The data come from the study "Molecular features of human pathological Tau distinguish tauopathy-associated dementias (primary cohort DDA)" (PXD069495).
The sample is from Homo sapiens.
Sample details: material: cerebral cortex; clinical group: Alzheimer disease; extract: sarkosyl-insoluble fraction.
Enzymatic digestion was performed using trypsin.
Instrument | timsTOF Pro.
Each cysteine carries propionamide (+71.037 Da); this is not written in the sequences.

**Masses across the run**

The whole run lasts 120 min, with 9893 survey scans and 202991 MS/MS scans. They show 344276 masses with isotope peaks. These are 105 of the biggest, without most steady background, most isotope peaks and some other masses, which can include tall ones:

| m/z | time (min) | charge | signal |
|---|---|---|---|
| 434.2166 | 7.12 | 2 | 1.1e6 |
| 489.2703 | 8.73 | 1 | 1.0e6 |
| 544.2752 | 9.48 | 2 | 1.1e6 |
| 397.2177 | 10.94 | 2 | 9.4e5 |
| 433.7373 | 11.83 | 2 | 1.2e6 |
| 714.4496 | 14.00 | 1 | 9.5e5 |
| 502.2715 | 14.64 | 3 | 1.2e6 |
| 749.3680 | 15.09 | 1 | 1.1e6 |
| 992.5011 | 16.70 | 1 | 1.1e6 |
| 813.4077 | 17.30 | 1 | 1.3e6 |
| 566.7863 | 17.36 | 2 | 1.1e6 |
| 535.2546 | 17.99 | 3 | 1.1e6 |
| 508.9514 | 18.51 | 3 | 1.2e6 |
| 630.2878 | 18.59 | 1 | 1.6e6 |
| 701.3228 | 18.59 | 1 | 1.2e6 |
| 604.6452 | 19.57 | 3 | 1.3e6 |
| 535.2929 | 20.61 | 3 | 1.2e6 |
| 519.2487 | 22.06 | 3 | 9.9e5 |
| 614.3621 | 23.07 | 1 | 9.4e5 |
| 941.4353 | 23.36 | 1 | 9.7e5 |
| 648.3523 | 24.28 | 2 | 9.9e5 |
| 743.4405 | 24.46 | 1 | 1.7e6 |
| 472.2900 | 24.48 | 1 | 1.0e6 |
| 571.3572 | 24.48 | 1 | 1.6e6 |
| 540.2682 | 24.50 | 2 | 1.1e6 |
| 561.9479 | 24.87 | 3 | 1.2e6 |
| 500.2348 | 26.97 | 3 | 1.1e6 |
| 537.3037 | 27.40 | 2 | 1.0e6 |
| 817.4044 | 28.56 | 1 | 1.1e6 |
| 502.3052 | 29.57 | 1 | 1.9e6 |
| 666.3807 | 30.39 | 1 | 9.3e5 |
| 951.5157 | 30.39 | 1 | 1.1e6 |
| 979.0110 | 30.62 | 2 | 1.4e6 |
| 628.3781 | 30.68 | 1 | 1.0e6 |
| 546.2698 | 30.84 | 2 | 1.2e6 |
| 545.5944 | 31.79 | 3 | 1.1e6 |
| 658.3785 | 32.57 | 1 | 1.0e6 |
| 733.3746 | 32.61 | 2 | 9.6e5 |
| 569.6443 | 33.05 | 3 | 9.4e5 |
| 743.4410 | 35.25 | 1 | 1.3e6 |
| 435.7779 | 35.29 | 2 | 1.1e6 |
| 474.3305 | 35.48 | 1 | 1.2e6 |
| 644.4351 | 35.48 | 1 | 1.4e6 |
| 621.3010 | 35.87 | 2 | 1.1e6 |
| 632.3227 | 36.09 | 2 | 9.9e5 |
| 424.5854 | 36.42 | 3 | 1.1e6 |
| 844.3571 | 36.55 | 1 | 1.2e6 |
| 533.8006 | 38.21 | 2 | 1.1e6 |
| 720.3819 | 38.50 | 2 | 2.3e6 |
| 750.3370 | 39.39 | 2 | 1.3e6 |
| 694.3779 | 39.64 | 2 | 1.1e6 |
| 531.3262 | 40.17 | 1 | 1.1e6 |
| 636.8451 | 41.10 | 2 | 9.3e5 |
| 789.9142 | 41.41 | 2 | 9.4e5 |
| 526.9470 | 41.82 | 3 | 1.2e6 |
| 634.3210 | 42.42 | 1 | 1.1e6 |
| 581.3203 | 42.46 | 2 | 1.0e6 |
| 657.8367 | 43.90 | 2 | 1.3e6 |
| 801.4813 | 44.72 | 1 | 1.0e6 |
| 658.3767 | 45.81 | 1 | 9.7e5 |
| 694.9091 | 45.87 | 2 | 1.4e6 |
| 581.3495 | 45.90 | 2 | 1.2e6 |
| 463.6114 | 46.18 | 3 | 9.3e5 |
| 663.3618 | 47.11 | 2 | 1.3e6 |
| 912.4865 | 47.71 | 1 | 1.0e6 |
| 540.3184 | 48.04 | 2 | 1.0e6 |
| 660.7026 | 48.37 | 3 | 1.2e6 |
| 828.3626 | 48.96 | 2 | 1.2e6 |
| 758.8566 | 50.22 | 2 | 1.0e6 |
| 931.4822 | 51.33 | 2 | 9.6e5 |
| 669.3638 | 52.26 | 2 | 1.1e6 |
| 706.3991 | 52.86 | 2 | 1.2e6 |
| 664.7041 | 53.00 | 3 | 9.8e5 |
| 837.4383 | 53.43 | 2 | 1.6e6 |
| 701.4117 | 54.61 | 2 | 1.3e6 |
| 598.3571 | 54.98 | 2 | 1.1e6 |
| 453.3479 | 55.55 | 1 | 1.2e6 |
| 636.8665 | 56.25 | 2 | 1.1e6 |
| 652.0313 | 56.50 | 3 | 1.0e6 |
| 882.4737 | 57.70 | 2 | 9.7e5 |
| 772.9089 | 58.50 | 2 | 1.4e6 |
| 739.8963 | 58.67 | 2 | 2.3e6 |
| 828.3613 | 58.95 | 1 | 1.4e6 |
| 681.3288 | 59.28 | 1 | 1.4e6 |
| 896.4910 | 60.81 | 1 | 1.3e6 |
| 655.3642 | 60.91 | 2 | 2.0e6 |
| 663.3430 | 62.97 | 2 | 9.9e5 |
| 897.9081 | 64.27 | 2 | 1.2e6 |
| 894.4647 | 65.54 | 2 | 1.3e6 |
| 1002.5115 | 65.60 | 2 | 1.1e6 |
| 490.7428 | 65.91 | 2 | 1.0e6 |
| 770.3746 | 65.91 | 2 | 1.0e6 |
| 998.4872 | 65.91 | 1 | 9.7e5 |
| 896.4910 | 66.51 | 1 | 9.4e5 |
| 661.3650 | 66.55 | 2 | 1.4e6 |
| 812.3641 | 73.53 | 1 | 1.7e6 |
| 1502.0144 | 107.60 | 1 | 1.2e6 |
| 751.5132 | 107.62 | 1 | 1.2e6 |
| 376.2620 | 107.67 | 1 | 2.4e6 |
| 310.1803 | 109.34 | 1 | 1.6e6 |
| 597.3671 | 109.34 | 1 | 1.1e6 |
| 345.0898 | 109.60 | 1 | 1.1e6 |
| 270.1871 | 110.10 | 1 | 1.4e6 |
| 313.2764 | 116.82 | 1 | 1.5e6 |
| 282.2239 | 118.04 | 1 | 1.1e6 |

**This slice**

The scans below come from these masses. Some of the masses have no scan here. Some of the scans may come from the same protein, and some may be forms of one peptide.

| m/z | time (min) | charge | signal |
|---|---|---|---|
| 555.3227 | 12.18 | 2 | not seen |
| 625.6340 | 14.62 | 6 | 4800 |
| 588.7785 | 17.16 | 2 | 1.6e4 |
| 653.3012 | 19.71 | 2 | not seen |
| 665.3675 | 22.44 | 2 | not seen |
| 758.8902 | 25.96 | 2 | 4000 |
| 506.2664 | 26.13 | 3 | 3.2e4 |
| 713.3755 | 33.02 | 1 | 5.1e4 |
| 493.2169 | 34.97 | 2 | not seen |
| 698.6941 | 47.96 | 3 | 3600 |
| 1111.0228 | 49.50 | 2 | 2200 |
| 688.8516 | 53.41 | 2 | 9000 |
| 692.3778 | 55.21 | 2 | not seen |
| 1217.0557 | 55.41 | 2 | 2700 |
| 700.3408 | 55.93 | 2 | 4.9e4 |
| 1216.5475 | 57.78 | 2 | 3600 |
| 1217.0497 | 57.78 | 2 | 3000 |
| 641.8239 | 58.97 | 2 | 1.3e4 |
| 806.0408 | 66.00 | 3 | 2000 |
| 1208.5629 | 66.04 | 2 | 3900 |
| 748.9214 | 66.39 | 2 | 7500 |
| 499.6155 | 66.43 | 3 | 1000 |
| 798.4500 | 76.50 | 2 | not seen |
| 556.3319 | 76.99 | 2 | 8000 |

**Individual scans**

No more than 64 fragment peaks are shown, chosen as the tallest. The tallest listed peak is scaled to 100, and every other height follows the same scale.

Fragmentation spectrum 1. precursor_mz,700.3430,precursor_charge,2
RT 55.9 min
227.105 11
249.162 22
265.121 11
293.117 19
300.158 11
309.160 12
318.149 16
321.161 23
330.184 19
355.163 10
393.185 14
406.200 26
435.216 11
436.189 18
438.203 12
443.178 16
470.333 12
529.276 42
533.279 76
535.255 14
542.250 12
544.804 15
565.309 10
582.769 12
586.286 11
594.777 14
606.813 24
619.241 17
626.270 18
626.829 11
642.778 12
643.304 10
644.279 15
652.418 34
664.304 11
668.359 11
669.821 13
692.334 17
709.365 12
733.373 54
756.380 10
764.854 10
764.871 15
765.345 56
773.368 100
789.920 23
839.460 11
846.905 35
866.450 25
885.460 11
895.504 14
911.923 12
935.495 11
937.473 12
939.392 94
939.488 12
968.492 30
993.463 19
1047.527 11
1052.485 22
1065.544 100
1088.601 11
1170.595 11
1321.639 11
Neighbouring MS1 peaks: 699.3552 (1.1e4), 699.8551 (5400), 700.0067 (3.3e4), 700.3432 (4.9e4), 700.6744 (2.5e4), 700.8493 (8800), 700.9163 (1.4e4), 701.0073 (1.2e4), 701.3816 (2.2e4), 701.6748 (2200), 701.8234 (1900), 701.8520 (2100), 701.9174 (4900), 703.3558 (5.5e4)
Sequence: LSFICTEVDCK
Match confidence: confident, 99%
Protein: Fermitin family homolog 2 (FERMT2, Q96AC1)
Labelled peaks: y2 +CK (321.161), y3 +D (436.189), y4 +V (535.255), y5 +E (664.304), y6 +T (765.345), y7 +C (939.392), y8 +I (1052.485), b3-18 (330.184)

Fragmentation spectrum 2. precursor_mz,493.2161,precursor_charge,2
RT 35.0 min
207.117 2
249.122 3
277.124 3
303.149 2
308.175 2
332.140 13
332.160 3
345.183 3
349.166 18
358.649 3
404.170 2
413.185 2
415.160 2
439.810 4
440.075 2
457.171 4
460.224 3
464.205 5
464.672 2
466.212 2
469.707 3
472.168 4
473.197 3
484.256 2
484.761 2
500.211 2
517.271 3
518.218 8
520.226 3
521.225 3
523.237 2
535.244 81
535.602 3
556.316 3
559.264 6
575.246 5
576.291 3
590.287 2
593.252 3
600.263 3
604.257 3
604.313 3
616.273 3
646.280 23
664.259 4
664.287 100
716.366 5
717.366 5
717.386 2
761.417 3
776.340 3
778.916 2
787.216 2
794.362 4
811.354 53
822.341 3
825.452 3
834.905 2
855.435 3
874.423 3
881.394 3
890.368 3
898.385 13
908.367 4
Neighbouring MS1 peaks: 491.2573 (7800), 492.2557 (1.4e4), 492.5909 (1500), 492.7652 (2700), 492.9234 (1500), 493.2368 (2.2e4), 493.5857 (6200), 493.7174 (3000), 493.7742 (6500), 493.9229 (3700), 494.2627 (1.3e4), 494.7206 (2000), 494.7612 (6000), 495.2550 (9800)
Sequence: SSFEWCR
Match confidence: confident, 99%
Protein: F-box only protein 2 (FBXO2, Q9UK22)
Labelled peaks: y2 +CR (349.166), y3 +W (535.244), y4 +E (664.287), y5 +F (811.354), y6 +S (898.385), y2-17 (332.140), y3-17 (518.218), y4-18 (646.280)

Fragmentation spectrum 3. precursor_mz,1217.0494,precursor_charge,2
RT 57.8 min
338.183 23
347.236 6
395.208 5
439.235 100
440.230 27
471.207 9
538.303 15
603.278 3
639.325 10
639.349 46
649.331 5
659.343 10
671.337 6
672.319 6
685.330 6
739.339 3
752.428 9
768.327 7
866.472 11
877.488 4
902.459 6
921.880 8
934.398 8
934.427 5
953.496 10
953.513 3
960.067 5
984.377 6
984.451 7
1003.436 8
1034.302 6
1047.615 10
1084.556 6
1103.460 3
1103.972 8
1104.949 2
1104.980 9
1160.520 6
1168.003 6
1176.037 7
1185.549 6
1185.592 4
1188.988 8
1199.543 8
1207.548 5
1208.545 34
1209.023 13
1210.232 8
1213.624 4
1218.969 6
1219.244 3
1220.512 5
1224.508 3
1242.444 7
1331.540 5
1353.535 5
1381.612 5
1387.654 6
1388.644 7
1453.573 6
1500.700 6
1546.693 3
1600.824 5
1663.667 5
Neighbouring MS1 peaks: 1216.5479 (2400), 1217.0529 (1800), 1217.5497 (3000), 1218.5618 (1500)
Sequence: LIEAEDNM(+15.99)NCQMSNITVTYR with an M+1 precursor
Match confidence: likely, 70%
Other candidates: LIEAEDNM(+15.99)NCQ(+0.98)MSNITVTYR, unlikely, 15%; LIEAEDN(+0.98)M(+15.99)NCQMSNITVTYR, unlikely, 5%
Protein: Small nuclear ribonucleoprotein Sm D3 (SNRPD3, P62318)
Labelled peaks (first sequence): y2 +YR (338.183), y3 +T (439.235), y4 +V (538.303), y5 +T (639.349), y6 +I (752.428), y7 +N (866.472), y8 +S (953.513), y9 +M (1084.556), y12 +NCQ (1500.700), y16^2+ (1003.436), y18^2+ +EA (1103.460), b6 (671.337), b10 (1220.512), y11-17^2+ (685.330), b11-17 (1331.540), b14-17 (1663.667), prec-18^2+ (1207.548)

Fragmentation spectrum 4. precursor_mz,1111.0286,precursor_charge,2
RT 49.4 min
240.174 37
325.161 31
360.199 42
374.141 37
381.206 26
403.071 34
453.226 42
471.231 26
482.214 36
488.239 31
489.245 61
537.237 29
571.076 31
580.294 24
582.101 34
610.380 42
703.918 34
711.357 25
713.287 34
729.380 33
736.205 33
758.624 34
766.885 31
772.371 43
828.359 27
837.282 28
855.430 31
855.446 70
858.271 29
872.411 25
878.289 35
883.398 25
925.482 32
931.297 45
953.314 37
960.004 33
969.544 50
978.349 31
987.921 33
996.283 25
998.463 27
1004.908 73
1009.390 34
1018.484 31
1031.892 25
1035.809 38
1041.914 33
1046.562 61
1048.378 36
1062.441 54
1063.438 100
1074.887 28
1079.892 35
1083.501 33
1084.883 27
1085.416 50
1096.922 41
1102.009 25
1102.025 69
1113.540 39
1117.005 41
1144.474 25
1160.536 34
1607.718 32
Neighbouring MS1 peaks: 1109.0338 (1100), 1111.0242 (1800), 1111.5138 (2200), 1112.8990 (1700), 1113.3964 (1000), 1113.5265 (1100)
Sequence: QPTVTSVCSETSQELAEGQR
Match confidence: possible, 60%
Other candidates: FCGAGYLVYFTRPMTMHR, unlikely, 10%
Protein: PDZ and LIM domain protein 5 (PDLIM5, Q96HC4), if the peptide is right
Labelled peaks (first sequence): y3 +GQR (360.199), y4 +E (489.245), y14 (1607.718), y18^2+ (998.463), y4-18 (471.231), prec-18^2+ (1102.025)

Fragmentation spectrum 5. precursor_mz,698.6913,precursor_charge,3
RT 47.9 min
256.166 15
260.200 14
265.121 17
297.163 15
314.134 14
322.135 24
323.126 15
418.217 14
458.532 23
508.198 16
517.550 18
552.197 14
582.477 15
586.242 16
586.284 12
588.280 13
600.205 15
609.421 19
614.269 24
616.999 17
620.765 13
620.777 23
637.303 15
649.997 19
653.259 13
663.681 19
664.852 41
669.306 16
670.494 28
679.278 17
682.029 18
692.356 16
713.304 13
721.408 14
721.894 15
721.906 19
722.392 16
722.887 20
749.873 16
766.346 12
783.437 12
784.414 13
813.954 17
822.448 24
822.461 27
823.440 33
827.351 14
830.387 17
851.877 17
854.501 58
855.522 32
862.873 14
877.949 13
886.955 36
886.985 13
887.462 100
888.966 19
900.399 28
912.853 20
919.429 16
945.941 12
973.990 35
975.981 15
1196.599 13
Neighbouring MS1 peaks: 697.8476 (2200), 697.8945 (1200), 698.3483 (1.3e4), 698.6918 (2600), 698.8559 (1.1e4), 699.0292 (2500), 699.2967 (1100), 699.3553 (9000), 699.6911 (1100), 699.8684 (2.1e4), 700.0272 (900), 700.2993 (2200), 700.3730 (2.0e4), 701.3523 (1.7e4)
Sequence: FCETTIGCKDPAQGQLLK
Match confidence: probable, 90%
Protein: Glycerol-3-phosphate dehydrogenase [NAD(+)], cytoplasmic (GPD1, P21695)
Labelled peaks: y2 +LK (260.200), y8 (854.501), y12^2+ (664.852), y13^2+ +I (721.408), y15^2+ +TT (822.448), y16^2+ +E (886.955), y17^2+ +C (973.990), b5 (653.259), b6 +I (766.346), b10^2+ (620.765), b11^2+ +P (669.306), y16-18^2+ (877.949), y13^2+ iso1 (721.906)

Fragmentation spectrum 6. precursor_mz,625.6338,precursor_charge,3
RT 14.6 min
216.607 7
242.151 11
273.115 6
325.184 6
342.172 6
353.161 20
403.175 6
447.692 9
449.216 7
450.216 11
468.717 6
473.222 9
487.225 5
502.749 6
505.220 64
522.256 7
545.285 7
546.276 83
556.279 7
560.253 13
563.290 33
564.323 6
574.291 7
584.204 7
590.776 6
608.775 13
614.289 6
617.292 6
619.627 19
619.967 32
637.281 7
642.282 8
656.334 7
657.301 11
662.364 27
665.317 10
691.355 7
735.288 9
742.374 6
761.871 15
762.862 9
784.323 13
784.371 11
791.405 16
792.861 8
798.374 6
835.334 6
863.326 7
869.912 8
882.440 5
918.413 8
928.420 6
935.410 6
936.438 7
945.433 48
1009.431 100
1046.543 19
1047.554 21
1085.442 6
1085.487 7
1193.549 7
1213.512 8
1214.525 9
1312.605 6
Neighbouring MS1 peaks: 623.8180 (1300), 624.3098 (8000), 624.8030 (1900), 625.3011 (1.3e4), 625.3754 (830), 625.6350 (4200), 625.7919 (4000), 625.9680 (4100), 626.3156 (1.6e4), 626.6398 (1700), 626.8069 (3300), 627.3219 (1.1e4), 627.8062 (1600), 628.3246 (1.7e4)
Sequence: HTNPIVEN(+0.98)GQTHPCQK
Match confidence: probable, 85%
Other candidates: HTNPIVENGQ(+0.98)THPCQK, unlikely, 10%
Protein: Transportin-3 (TNPO3, Q9Y5L0)
Labelled peaks (first sequence): y3 +CQK (449.216), y4 +P (546.276), y5^2+ +H (342.172), y6 +T (784.371), y10 (1213.512), y11 +V (1312.605), y13^2+ +PI (761.871), b3 +HTN (353.161), b4 +P (450.216), b5 +I (563.290), b6 +V (662.364), b7 +E (791.405), b12^2+ (665.317), b4-18^2+ (216.607), b5-18 (545.285), b9-18 (945.433), b9-18^2+ (473.222), prec-18^3+ (619.627), prec-17^3+ (619.967), y10 iso1 (1214.525)

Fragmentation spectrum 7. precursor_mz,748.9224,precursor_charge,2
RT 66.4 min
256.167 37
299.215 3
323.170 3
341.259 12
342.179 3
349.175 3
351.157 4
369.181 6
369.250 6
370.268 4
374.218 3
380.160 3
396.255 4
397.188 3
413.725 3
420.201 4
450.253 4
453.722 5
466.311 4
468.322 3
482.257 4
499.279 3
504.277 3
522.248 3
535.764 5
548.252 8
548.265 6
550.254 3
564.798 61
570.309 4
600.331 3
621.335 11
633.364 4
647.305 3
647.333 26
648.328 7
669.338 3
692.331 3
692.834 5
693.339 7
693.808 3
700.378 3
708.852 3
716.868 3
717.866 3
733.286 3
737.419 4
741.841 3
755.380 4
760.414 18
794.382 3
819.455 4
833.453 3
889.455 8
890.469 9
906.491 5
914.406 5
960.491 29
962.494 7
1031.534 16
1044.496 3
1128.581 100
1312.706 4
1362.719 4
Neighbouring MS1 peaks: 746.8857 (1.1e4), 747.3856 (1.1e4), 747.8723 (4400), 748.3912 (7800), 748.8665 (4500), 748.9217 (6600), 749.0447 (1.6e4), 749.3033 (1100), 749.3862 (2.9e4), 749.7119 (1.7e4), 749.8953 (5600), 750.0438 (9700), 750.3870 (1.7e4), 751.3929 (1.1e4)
Sequence: LAALPAAELVQACR
Match confidence: confident, 99%
Protein: F-box only protein 2 (FBXO2, Q9UK22)
Labelled peaks: y3 +ACR (420.201), y4 +Q (548.265), y5 +V (647.333), y6 +L (760.414), y7 +E (889.455), y8 +A (960.491), y9 +A (1031.534), y10 +P (1128.581), y10^2+ (564.798), y11^2+ +L (621.335), y12 +A (1312.706), b3 +LAA (256.167), b4 +L (369.250), b5 +P (466.311), b8 +AAE (737.419)

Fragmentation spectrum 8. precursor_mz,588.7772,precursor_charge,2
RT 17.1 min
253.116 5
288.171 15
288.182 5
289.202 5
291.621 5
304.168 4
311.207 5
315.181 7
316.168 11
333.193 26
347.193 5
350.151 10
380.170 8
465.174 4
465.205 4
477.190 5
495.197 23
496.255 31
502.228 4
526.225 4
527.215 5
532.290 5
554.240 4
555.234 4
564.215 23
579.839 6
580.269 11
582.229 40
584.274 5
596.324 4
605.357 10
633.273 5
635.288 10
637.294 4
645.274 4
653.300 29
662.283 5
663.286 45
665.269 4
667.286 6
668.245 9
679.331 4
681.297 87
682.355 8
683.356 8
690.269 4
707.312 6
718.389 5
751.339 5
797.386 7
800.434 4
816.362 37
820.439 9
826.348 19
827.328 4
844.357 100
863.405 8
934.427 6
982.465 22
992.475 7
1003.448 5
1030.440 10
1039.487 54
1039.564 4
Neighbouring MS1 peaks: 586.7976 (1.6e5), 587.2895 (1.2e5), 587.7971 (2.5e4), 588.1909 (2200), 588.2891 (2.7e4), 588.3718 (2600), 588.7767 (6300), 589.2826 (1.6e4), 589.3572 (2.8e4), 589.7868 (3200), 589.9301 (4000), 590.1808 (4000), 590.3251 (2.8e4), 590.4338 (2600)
Sequence: HGGQDSVYWK
Match confidence: confident, 99%
Protein: F-box only protein 2 (FBXO2, Q9UK22)
Labelled peaks: y2 +WK (333.193), y3 +Y (496.255), y5 +SV (682.355), y6 +D (797.386), y8 +GQ (982.465), y9 +G (1039.487), b4 (380.170), b5 +D (495.197), b6 +S (582.229), b6^2+ (291.621), b7 +V (681.297), b8 +Y (844.357), b9 +W (1030.440), y2-18 (315.181), y2-17 (316.168), b5-18 (477.190), b6-18 (564.215), b7-18 (663.286), b8-18 (826.348), b8-17 (827.328), a7 (653.300), a8 (816.362), prec-17^2+ (580.269), YW internal (350.151)

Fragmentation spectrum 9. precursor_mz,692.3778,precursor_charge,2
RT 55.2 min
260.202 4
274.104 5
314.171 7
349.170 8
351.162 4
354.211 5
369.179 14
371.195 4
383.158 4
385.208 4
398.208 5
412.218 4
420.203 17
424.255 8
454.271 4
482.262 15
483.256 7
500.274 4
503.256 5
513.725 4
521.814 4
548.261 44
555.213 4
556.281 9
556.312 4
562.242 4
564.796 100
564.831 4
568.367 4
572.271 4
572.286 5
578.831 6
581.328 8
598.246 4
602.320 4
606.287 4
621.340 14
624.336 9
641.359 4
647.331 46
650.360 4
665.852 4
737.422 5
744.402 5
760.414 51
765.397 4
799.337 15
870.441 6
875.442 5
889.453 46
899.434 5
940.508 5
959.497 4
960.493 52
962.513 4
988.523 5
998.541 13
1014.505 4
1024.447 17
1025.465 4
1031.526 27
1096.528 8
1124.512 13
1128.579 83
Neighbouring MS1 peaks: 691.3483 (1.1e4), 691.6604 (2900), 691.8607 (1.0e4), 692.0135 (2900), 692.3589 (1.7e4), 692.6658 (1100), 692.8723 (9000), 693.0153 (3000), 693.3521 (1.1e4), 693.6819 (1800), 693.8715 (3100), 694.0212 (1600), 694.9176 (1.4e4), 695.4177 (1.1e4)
Relative to scan 7, this peptide measures about 113.09 Da lighter. Shared peaks include scan 7's y5, y6, y7, y8, y9, y10, y10^2+ and y11^2+. Shifted by that mass: that scan's b8 to 624.336 (b7 here).
Sequence: AALPAAELVQACR
Match confidence: confident, 99%
Protein: F-box only protein 2 (FBXO2, Q9UK22)
Labelled peaks: y2 +CR (349.170), y3 +A (420.203), y4 +Q (548.261), y5 +V (647.331), y6 +L (760.414), y7 +E (889.453), y8 +A (960.493), y9 +A (1031.526), y10 +P (1128.579), y10^2+ (564.796), y11^2+ +L (621.340), b5 (424.255), b7 +AE (624.336), b8 +L (737.422), y9-17 (1014.505), y10-17^2+ (556.281), AEL internal (314.171), PAAE internal (369.179), AAEL internal (385.208), PAAEL internal (482.262), PAAELV internal (581.328)

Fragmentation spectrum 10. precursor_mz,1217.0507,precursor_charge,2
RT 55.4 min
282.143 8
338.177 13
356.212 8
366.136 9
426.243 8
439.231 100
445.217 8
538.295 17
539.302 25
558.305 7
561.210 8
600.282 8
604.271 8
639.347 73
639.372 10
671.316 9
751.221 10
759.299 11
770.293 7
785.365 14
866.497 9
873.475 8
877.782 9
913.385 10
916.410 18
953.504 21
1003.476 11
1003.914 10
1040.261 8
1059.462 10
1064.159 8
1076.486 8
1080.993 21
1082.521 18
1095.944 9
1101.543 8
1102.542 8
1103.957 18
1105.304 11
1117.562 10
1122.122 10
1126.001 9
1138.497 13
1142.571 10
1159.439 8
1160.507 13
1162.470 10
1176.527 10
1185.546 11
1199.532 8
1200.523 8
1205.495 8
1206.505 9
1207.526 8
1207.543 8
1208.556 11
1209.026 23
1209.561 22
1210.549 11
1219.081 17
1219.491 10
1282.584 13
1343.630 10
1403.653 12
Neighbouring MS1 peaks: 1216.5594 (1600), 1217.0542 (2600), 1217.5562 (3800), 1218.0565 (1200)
Sequence: LIEAEDNMN(+0.98)CQM(+15.99)SNITVTYR
Match confidence: possible, 45%
Other candidates: LIEAEDNMNCQM(+15.99)SNITVTYR with an M+1 precursor, unlikely, 30%; LIEAEDNMNCQ(+0.98)M(+15.99)SNITVTYR, unlikely, 15%
Protein: Small nuclear ribonucleoprotein Sm D3 (SNRPD3, P62318)
Labelled peaks (first sequence): y2 +YR (338.177), y3 +T (439.231), y4 +V (538.295), y5 +T (639.347), y8 +SNI (953.504), y16^2+ (1003.914), y18^2+ +EA (1103.957), y19^2+ +I (1160.507), b3 +LIE (356.212), b6 +AED (671.316), b7 +N (785.365), b8 +M (916.410), b10 +N(+0.98)C (1205.495), y9-18 (1082.521), b10 iso1 (1206.505)

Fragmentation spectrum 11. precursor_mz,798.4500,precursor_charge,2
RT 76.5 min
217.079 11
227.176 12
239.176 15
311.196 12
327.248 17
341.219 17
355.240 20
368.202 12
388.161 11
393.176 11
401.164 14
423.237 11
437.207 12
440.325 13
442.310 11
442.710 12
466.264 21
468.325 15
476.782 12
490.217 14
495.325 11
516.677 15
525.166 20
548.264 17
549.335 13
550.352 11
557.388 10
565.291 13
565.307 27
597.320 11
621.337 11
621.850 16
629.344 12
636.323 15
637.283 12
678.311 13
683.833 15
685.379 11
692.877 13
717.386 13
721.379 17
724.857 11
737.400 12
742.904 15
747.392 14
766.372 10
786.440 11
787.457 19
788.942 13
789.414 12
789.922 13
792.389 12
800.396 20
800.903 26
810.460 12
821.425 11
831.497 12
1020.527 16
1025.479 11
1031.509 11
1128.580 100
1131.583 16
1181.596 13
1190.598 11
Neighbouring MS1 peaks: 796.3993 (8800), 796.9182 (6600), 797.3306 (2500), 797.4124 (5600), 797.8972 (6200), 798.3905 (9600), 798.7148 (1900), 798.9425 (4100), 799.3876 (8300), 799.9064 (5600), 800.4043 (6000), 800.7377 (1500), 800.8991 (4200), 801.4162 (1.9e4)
Against scan 7, this peptide measures about 99.06 Da heavier. The peaks in common include that scan's y4, y10 and y11^2+.
Sequence: VLAALPAAELVQACR
Match confidence: possible, 60%
Protein: F-box only protein 2 (FBXO2, Q9UK22), if the peptide is right
Labelled peaks: y4 (548.264), y10 (1128.580), y11^2+ +L (621.337), b4 (355.240), b5 +L (468.325), a5 (440.325), prec-17^2+ (789.922)

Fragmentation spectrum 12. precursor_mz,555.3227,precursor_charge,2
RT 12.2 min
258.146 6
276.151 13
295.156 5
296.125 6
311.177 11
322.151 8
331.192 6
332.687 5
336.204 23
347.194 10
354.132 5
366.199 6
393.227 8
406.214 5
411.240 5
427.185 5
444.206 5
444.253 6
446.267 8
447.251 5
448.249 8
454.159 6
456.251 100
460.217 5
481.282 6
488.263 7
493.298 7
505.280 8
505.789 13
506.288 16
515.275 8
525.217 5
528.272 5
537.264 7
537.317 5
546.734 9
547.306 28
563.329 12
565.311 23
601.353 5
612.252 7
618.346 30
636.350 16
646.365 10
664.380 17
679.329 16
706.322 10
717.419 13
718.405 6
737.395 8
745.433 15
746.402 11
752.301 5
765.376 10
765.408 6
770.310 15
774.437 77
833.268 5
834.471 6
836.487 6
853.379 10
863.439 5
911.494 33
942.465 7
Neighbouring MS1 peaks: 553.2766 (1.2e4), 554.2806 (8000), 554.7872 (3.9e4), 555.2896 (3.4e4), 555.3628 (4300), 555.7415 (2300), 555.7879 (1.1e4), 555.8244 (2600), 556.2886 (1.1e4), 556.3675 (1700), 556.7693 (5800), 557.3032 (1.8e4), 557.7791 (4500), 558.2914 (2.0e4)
Sequence: IHQLALTGEK
Match confidence: probable, 85%
Protein: Protein GPR108 (GPR108, Q9NPR9)
Labelled peaks: y2 +EK (276.151), y5 +LTG (547.306), y6 +A (618.346), b5 (563.329), b8 +LTG (834.471), y2-18 (258.146)

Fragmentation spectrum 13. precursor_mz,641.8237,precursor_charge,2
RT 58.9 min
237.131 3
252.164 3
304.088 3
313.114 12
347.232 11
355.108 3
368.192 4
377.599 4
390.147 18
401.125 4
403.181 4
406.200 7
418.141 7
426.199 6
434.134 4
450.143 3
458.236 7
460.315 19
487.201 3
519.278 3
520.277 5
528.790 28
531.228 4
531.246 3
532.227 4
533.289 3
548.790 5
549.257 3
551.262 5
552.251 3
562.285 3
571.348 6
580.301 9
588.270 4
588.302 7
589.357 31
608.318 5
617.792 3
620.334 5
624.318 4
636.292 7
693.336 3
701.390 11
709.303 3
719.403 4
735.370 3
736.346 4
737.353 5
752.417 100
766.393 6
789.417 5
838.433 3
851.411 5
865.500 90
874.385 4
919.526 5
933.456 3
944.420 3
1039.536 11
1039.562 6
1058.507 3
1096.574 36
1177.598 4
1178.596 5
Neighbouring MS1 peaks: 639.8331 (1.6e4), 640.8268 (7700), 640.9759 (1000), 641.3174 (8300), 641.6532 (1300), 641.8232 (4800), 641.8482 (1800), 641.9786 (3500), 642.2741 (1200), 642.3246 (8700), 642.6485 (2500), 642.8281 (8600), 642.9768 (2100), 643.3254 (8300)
Sequence: DAGCLYELTVK
Match confidence: confident, 99%
Protein: F-box only protein 2 (FBXO2, Q9UK22)
Labelled peaks: y3 +TVK (347.232), y4 +L (460.315), y5 +E (589.357), y6 +Y (752.417), y7 +L (865.500), y8 +C (1039.562), y8^2+ (520.277), y9 +G (1096.574), y9^2+ (548.790), b4 (418.141), b5 +L (531.228), y5-18 (571.348), a4 (390.147), LYE internal (406.200)

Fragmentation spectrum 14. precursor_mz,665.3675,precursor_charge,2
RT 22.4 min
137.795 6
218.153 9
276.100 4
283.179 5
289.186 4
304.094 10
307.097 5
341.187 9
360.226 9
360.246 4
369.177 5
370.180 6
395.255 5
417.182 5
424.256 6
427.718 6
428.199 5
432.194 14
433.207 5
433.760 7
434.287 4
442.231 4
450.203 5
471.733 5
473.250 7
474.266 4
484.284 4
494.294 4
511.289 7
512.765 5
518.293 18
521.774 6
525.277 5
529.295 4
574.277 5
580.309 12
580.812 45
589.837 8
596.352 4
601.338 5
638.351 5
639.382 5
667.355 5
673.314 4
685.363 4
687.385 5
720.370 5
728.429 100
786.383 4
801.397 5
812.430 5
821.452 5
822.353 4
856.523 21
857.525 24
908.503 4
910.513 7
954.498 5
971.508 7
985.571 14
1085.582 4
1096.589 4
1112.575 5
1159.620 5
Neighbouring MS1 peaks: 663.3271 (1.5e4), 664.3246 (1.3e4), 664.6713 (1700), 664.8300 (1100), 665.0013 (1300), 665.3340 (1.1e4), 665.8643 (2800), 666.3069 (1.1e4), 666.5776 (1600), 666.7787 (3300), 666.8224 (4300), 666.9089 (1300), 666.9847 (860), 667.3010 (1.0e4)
Sequence: GLCEKPLASAAAK
Match confidence: confident, 99%
Protein: Transportin-3 (TNPO3, Q9Y5L0)
Labelled peaks: y2 +AK (218.153), y3 +A (289.186), y4 +A (360.226), y6 +AS (518.293), y8 +PL (728.429), y9 +K (856.523), y10 +E (985.571), y11 +C (1159.620), y11^2+ (580.309), b7 (812.430), b8^2+ +A (442.231), b11 +SAA (1112.575), y10-18^2+ (484.284), b10-17^2+ (512.765), LCE internal (417.182), CEK internal (432.194), PLASAA internal (511.289)

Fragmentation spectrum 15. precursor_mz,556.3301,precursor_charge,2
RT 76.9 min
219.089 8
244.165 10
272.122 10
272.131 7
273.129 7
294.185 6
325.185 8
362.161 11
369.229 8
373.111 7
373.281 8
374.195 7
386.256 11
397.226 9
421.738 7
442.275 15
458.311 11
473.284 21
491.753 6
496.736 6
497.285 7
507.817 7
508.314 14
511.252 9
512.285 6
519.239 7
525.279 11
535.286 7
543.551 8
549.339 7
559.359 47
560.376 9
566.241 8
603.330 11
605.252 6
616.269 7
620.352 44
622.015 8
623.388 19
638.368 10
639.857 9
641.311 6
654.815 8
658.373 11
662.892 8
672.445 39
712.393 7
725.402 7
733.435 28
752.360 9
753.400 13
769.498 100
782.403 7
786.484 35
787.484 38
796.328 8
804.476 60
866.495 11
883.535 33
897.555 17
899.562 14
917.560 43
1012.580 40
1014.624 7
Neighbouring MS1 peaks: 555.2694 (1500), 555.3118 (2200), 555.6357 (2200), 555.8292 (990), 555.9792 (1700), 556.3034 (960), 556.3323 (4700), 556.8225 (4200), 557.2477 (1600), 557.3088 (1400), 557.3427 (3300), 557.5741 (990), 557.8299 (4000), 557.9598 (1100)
Sequence: VDGAPLWLLK
Match confidence: confident, 99%
Protein: F-box only protein 2 (FBXO2, Q9UK22)
Labelled peaks: y3 +LLK (373.281), y4 +W (559.359), y5 +L (672.445), y6 +P (769.498), y8 +GA (897.555), y9 +D (1012.580), b3 +VDG (272.122), b6-18 (535.286), PLW internal (397.226), PLWLL internal (623.388)

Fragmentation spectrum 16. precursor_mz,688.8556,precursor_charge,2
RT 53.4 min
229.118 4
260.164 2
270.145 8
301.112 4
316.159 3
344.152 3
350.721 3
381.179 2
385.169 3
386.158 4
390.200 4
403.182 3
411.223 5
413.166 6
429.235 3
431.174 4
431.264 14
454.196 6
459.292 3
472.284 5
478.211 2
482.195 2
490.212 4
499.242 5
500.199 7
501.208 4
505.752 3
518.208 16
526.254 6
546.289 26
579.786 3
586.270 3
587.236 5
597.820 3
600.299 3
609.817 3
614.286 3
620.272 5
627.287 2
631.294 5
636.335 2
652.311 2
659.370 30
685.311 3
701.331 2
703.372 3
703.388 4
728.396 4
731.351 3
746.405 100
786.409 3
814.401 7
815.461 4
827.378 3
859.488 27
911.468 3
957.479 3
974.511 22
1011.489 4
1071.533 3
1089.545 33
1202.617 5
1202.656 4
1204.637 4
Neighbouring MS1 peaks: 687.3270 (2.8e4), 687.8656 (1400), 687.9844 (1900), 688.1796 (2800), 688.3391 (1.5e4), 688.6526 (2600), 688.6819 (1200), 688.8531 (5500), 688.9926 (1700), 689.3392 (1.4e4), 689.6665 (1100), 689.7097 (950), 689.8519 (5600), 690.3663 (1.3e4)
Sequence: SSLDDLSIDGQVK
Match confidence: confident, 99%
Protein: Monoacylglycerol lipase ABHD6 (ABHD6, Q9BV23)
Labelled peaks: y4 (431.264), y5 +D (546.289), y6 +I (659.370), y7 +S (746.405), y8 +L (859.488), y9 +D (974.511), y10 +D (1089.545), y11 +L (1202.617), b4 (403.182), b5 +D (518.208), b6 +L (631.294), y7-18 (728.396), y9-17 (957.479), y10-18 (1071.533), y12-18^2+ (636.335), b3-18 (270.145), b4-18 (385.169), b5-18 (500.199), a3 (260.164), a5 (490.212), LD internal (229.118), DGQ internal (301.112), DLSI internal (429.235), SLDD internal (431.174)

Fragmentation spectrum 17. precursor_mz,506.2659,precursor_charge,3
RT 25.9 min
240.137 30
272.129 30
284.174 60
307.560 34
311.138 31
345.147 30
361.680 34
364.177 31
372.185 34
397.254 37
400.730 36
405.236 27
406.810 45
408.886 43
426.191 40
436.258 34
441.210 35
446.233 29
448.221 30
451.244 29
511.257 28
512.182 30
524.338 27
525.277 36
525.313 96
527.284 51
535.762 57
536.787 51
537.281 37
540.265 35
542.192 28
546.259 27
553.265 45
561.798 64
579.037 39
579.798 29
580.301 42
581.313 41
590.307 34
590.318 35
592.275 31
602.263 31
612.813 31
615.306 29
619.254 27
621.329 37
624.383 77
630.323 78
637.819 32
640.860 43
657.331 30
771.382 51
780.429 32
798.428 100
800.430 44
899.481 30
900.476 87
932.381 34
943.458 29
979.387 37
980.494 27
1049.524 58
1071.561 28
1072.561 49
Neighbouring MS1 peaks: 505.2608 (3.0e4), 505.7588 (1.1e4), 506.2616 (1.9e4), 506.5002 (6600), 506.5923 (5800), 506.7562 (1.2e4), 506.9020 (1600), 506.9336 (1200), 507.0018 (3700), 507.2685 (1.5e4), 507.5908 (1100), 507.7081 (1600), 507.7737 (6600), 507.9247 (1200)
Sequence: GTVTSTATCVQLHK
Match confidence: confident, 99%
Protein: Disco-interacting protein 2 homolog A (DIP2A, Q14689)
Labelled peaks: y2 +HK (284.174), y3 +L (397.254), y4 +Q (525.313), y5 +V (624.383), y6 +C (798.428), y7 +T (899.481), y9 +TA (1071.561), y10^2+ +S (579.798), y11^2+ +T (630.323), b5 (446.233), y9-18^2+ (527.284), y11-18^2+ (621.329), b3-18 (240.137)

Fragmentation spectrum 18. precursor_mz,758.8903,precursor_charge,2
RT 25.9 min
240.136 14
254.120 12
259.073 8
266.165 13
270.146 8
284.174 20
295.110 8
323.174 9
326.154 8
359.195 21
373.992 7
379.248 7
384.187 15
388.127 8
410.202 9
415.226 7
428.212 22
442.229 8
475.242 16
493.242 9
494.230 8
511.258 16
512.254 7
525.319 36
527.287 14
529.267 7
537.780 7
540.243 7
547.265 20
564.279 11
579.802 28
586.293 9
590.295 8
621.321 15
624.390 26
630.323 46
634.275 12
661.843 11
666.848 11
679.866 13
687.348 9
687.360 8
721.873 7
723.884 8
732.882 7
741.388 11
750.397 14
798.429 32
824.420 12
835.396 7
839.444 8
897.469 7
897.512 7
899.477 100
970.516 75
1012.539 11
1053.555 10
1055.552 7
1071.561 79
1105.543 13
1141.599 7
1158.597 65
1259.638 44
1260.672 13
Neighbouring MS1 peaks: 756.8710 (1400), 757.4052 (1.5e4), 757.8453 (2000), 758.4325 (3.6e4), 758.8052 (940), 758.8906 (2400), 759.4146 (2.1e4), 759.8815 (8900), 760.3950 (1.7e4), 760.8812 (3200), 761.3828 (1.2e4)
The same neutral mass as scan 17, in a different charge state and at about the same time. Shared peaks include that scan's y2, y4, y5, y6, y7, y9, y10^2+ and y11^2+.
Sequence: GTVTSTATCVQLHK
Match confidence: confident, 99%
Protein: Disco-interacting protein 2 homolog A (DIP2A, Q14689)
Labelled peaks: y2 +HK (284.174), y4 +QL (525.319), y5 +V (624.390), y6 +C (798.429), y7 +T (899.477), y8 +A (970.516), y9 +T (1071.561), y10 +S (1158.597), y10^2+ (579.802), y11 +T (1259.638), y11^2+ (630.323), y12^2+ +V (679.866), b4 (359.195), b6 +ST (547.265), y3-18 (379.248), y9-18 (1053.555), y9-18^2+ (527.287), y11-18^2+ (621.321), y13-17^2+ (721.873), b3-18 (240.136), b5-18 (428.212), b6-18 (529.267)

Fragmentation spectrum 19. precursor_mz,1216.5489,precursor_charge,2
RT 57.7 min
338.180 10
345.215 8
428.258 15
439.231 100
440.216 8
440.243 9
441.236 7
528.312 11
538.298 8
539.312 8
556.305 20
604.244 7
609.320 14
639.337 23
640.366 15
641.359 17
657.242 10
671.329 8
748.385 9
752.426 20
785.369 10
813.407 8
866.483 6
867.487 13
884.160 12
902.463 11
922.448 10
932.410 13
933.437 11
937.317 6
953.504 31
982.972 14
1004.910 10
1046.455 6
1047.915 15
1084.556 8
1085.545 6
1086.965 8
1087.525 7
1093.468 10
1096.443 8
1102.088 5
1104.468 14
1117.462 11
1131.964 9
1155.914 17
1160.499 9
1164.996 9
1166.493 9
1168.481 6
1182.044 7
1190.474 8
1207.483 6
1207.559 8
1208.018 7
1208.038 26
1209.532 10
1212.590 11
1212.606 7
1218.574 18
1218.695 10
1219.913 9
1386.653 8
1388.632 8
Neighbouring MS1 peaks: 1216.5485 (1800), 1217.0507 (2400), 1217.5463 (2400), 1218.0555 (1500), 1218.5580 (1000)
Sequence: LIEAEDNM(+15.99)NCQMSNITVTYR
Match confidence: confident, 99%
Protein: Small nuclear ribonucleoprotein Sm D3 (SNRPD3, P62318)
Labelled peaks: y2 +YR (338.180), y3 +T (439.231), y4 +V (538.298), y5 +T (639.337), y6 +I (752.426), y7 +N (866.483), y8 +S (953.504), y9 +M (1084.556), y10 +Q (1212.606), y11 +C (1386.653), b5 (556.305), b6 +D (671.329), b7 +N (785.369), b8 +M(+15.99) (932.410), b9 +N (1046.455), prec-18^2+ (1207.559), prec-17^2+ (1208.038)

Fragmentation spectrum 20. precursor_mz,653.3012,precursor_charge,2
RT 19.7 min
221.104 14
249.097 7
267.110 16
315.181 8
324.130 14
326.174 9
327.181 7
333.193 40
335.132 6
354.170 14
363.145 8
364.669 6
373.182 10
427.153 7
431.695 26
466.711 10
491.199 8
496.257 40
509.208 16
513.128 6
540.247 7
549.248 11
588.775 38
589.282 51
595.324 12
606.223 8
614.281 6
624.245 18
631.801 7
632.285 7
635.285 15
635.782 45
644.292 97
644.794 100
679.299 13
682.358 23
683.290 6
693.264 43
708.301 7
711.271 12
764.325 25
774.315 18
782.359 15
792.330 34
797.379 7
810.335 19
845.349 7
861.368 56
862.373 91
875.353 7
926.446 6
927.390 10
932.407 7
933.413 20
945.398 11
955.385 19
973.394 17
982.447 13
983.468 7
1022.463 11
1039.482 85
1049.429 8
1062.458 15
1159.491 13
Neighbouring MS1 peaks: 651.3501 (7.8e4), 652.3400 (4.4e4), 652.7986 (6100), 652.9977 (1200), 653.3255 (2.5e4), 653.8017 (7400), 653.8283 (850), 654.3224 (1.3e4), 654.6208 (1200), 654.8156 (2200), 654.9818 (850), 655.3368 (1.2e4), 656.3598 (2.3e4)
Compared with scan 8, this peptide measures about 129.05 Da heavier. Recurring here: that scan's y2, y3, y5, y6, y8 and y9. Shifted by that mass: that scan's b4 to 509.208 (b5 here), b5 to 624.245 (b6 here), b6 to 711.271 (b7 here), b7 to 810.335 (b8 here), b8 to 973.394 (b9 here).
Sequence: EHGGQDSVYWK
Match confidence: confident, 99%
Protein: F-box only protein 2 (FBXO2, Q9UK22)
Labelled peaks: y2 +WK (333.193), y3 +Y (496.257), y4 +V (595.324), y5 +S (682.358), y6 +D (797.379), y8 +GQ (982.447), y9 +G (1039.482), y10^2+ +H (588.775), b2 +EH (267.110), b3 +G (324.130), b5 +GQ (509.208), b6 +D (624.245), b7 +S (711.271), b8 +V (810.335), b9 +Y (973.394), b10 +W (1159.491), y2-18 (315.181), y9-17 (1022.463), b2-18 (249.097), b4-18 (363.145), b5-18 (491.199), b6-18 (606.223), b7-18 (693.264), b8-18 (792.330), b9-18 (955.385), prec-18^2+ (644.292), prec-17^2+ (644.794), y10^2+ iso1 (589.282)

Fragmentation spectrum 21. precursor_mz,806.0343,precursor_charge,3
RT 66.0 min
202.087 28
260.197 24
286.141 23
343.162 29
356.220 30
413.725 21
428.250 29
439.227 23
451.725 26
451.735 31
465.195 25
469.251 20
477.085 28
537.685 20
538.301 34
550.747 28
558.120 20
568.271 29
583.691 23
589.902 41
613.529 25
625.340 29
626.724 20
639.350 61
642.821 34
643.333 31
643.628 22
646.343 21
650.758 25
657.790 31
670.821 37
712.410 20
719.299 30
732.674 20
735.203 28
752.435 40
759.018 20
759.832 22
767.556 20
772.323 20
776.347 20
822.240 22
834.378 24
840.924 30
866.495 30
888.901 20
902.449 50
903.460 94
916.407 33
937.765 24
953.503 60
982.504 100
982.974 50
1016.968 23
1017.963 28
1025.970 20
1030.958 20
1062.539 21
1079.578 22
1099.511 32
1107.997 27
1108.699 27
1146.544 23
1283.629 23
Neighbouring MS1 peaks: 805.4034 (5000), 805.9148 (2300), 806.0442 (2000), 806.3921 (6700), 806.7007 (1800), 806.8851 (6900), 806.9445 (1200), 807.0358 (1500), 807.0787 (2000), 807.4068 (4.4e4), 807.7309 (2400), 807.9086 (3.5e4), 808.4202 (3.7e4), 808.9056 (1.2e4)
Relative to scan 19, the neutral mass is about 16.00 Da lighter. Shared peaks include that scan's y3, y4, y5, y6 and y8. Shifted by that mass: that scan's b8 to 916.407.
Sequence: LIEAEDNMNCQMSNITVTYR
Match confidence: probable, 90%
Protein: Small nuclear ribonucleoprotein Sm D3 (SNRPD3, P62318)
Labelled peaks: y3 +TYR (439.227), y4 +V (538.301), y5 +T (639.350), y6 +I (752.435), y8 +SN (953.503), y17^2+ (1030.958), b3 +LIE (356.220), b8 (916.407)

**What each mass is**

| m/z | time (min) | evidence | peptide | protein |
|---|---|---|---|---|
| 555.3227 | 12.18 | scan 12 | IHQLALTGEK | GPR108 |
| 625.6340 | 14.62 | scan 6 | HTNPIVEN(+0.98)GQTHPCQK (site uncertain) | TNPO3 |
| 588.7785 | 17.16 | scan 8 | HGGQDSVYWK | FBXO2 |
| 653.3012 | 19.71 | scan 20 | EHGGQDSVYWK | FBXO2 |
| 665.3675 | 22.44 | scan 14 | GLCEKPLASAAAK | TNPO3 |
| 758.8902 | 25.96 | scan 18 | GTVTSTATCVQLHK | DIP2A |
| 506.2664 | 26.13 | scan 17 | GTVTSTATCVQLHK | DIP2A |
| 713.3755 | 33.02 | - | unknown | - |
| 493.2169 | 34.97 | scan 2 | SSFEWCR | FBXO2 |
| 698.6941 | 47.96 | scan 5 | FCETTIGCKDPAQGQLLK | GPD1 |
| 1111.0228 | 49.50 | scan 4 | QPTVTSVCSETSQELAEGQR (uncertain) | PDLIM5, if the peptide is right |
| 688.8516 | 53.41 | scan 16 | SSLDDLSIDGQVK | ABHD6 |
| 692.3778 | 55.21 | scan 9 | AALPAAELVQACR | FBXO2 |
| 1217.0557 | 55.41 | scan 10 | LIEAEDNMN(+0.98)CQM(+15.99)SNITVTYR (modification uncertain) | SNRPD3 |
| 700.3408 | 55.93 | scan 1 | LSFICTEVDCK | FERMT2 |
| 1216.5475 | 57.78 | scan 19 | LIEAEDNM(+15.99)NCQMSNITVTYR | SNRPD3 |
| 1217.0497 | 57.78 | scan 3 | LIEAEDNM(+15.99)NCQMSNITVTYR with an M+1 precursor (modification uncertain) | SNRPD3 |
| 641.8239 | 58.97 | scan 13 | DAGCLYELTVK | FBXO2 |
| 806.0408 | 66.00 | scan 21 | LIEAEDNMNCQMSNITVTYR | SNRPD3 |
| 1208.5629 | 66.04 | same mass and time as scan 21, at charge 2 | LIEAEDNMNCQMSNITVTYR | SNRPD3 |
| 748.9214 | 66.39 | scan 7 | LAALPAAELVQACR | FBXO2 |
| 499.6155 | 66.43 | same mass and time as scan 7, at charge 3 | LAALPAAELVQACR | FBXO2 |
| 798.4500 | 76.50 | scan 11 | VLAALPAAELVQACR (uncertain) | FBXO2, if the peptide is right |
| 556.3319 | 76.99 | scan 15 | VDGAPLWLLK | FBXO2 |

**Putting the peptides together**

- Scans 2, 7, 8, 9, 13, 15 and 20: 7 peptides of F-box only protein 2 (FBXO2, Q9UK22). These scans cover residues 59-72, 82-91, 171-177, 212-222 and 270-280 of its 296 residues. Scan 11 may belong here too.
- Scans 6 and 14: 2 peptides of Transportin-3 (TNPO3, Q9Y5L0). These scans cover residues 509-521 and 621-636 of its 923 residues.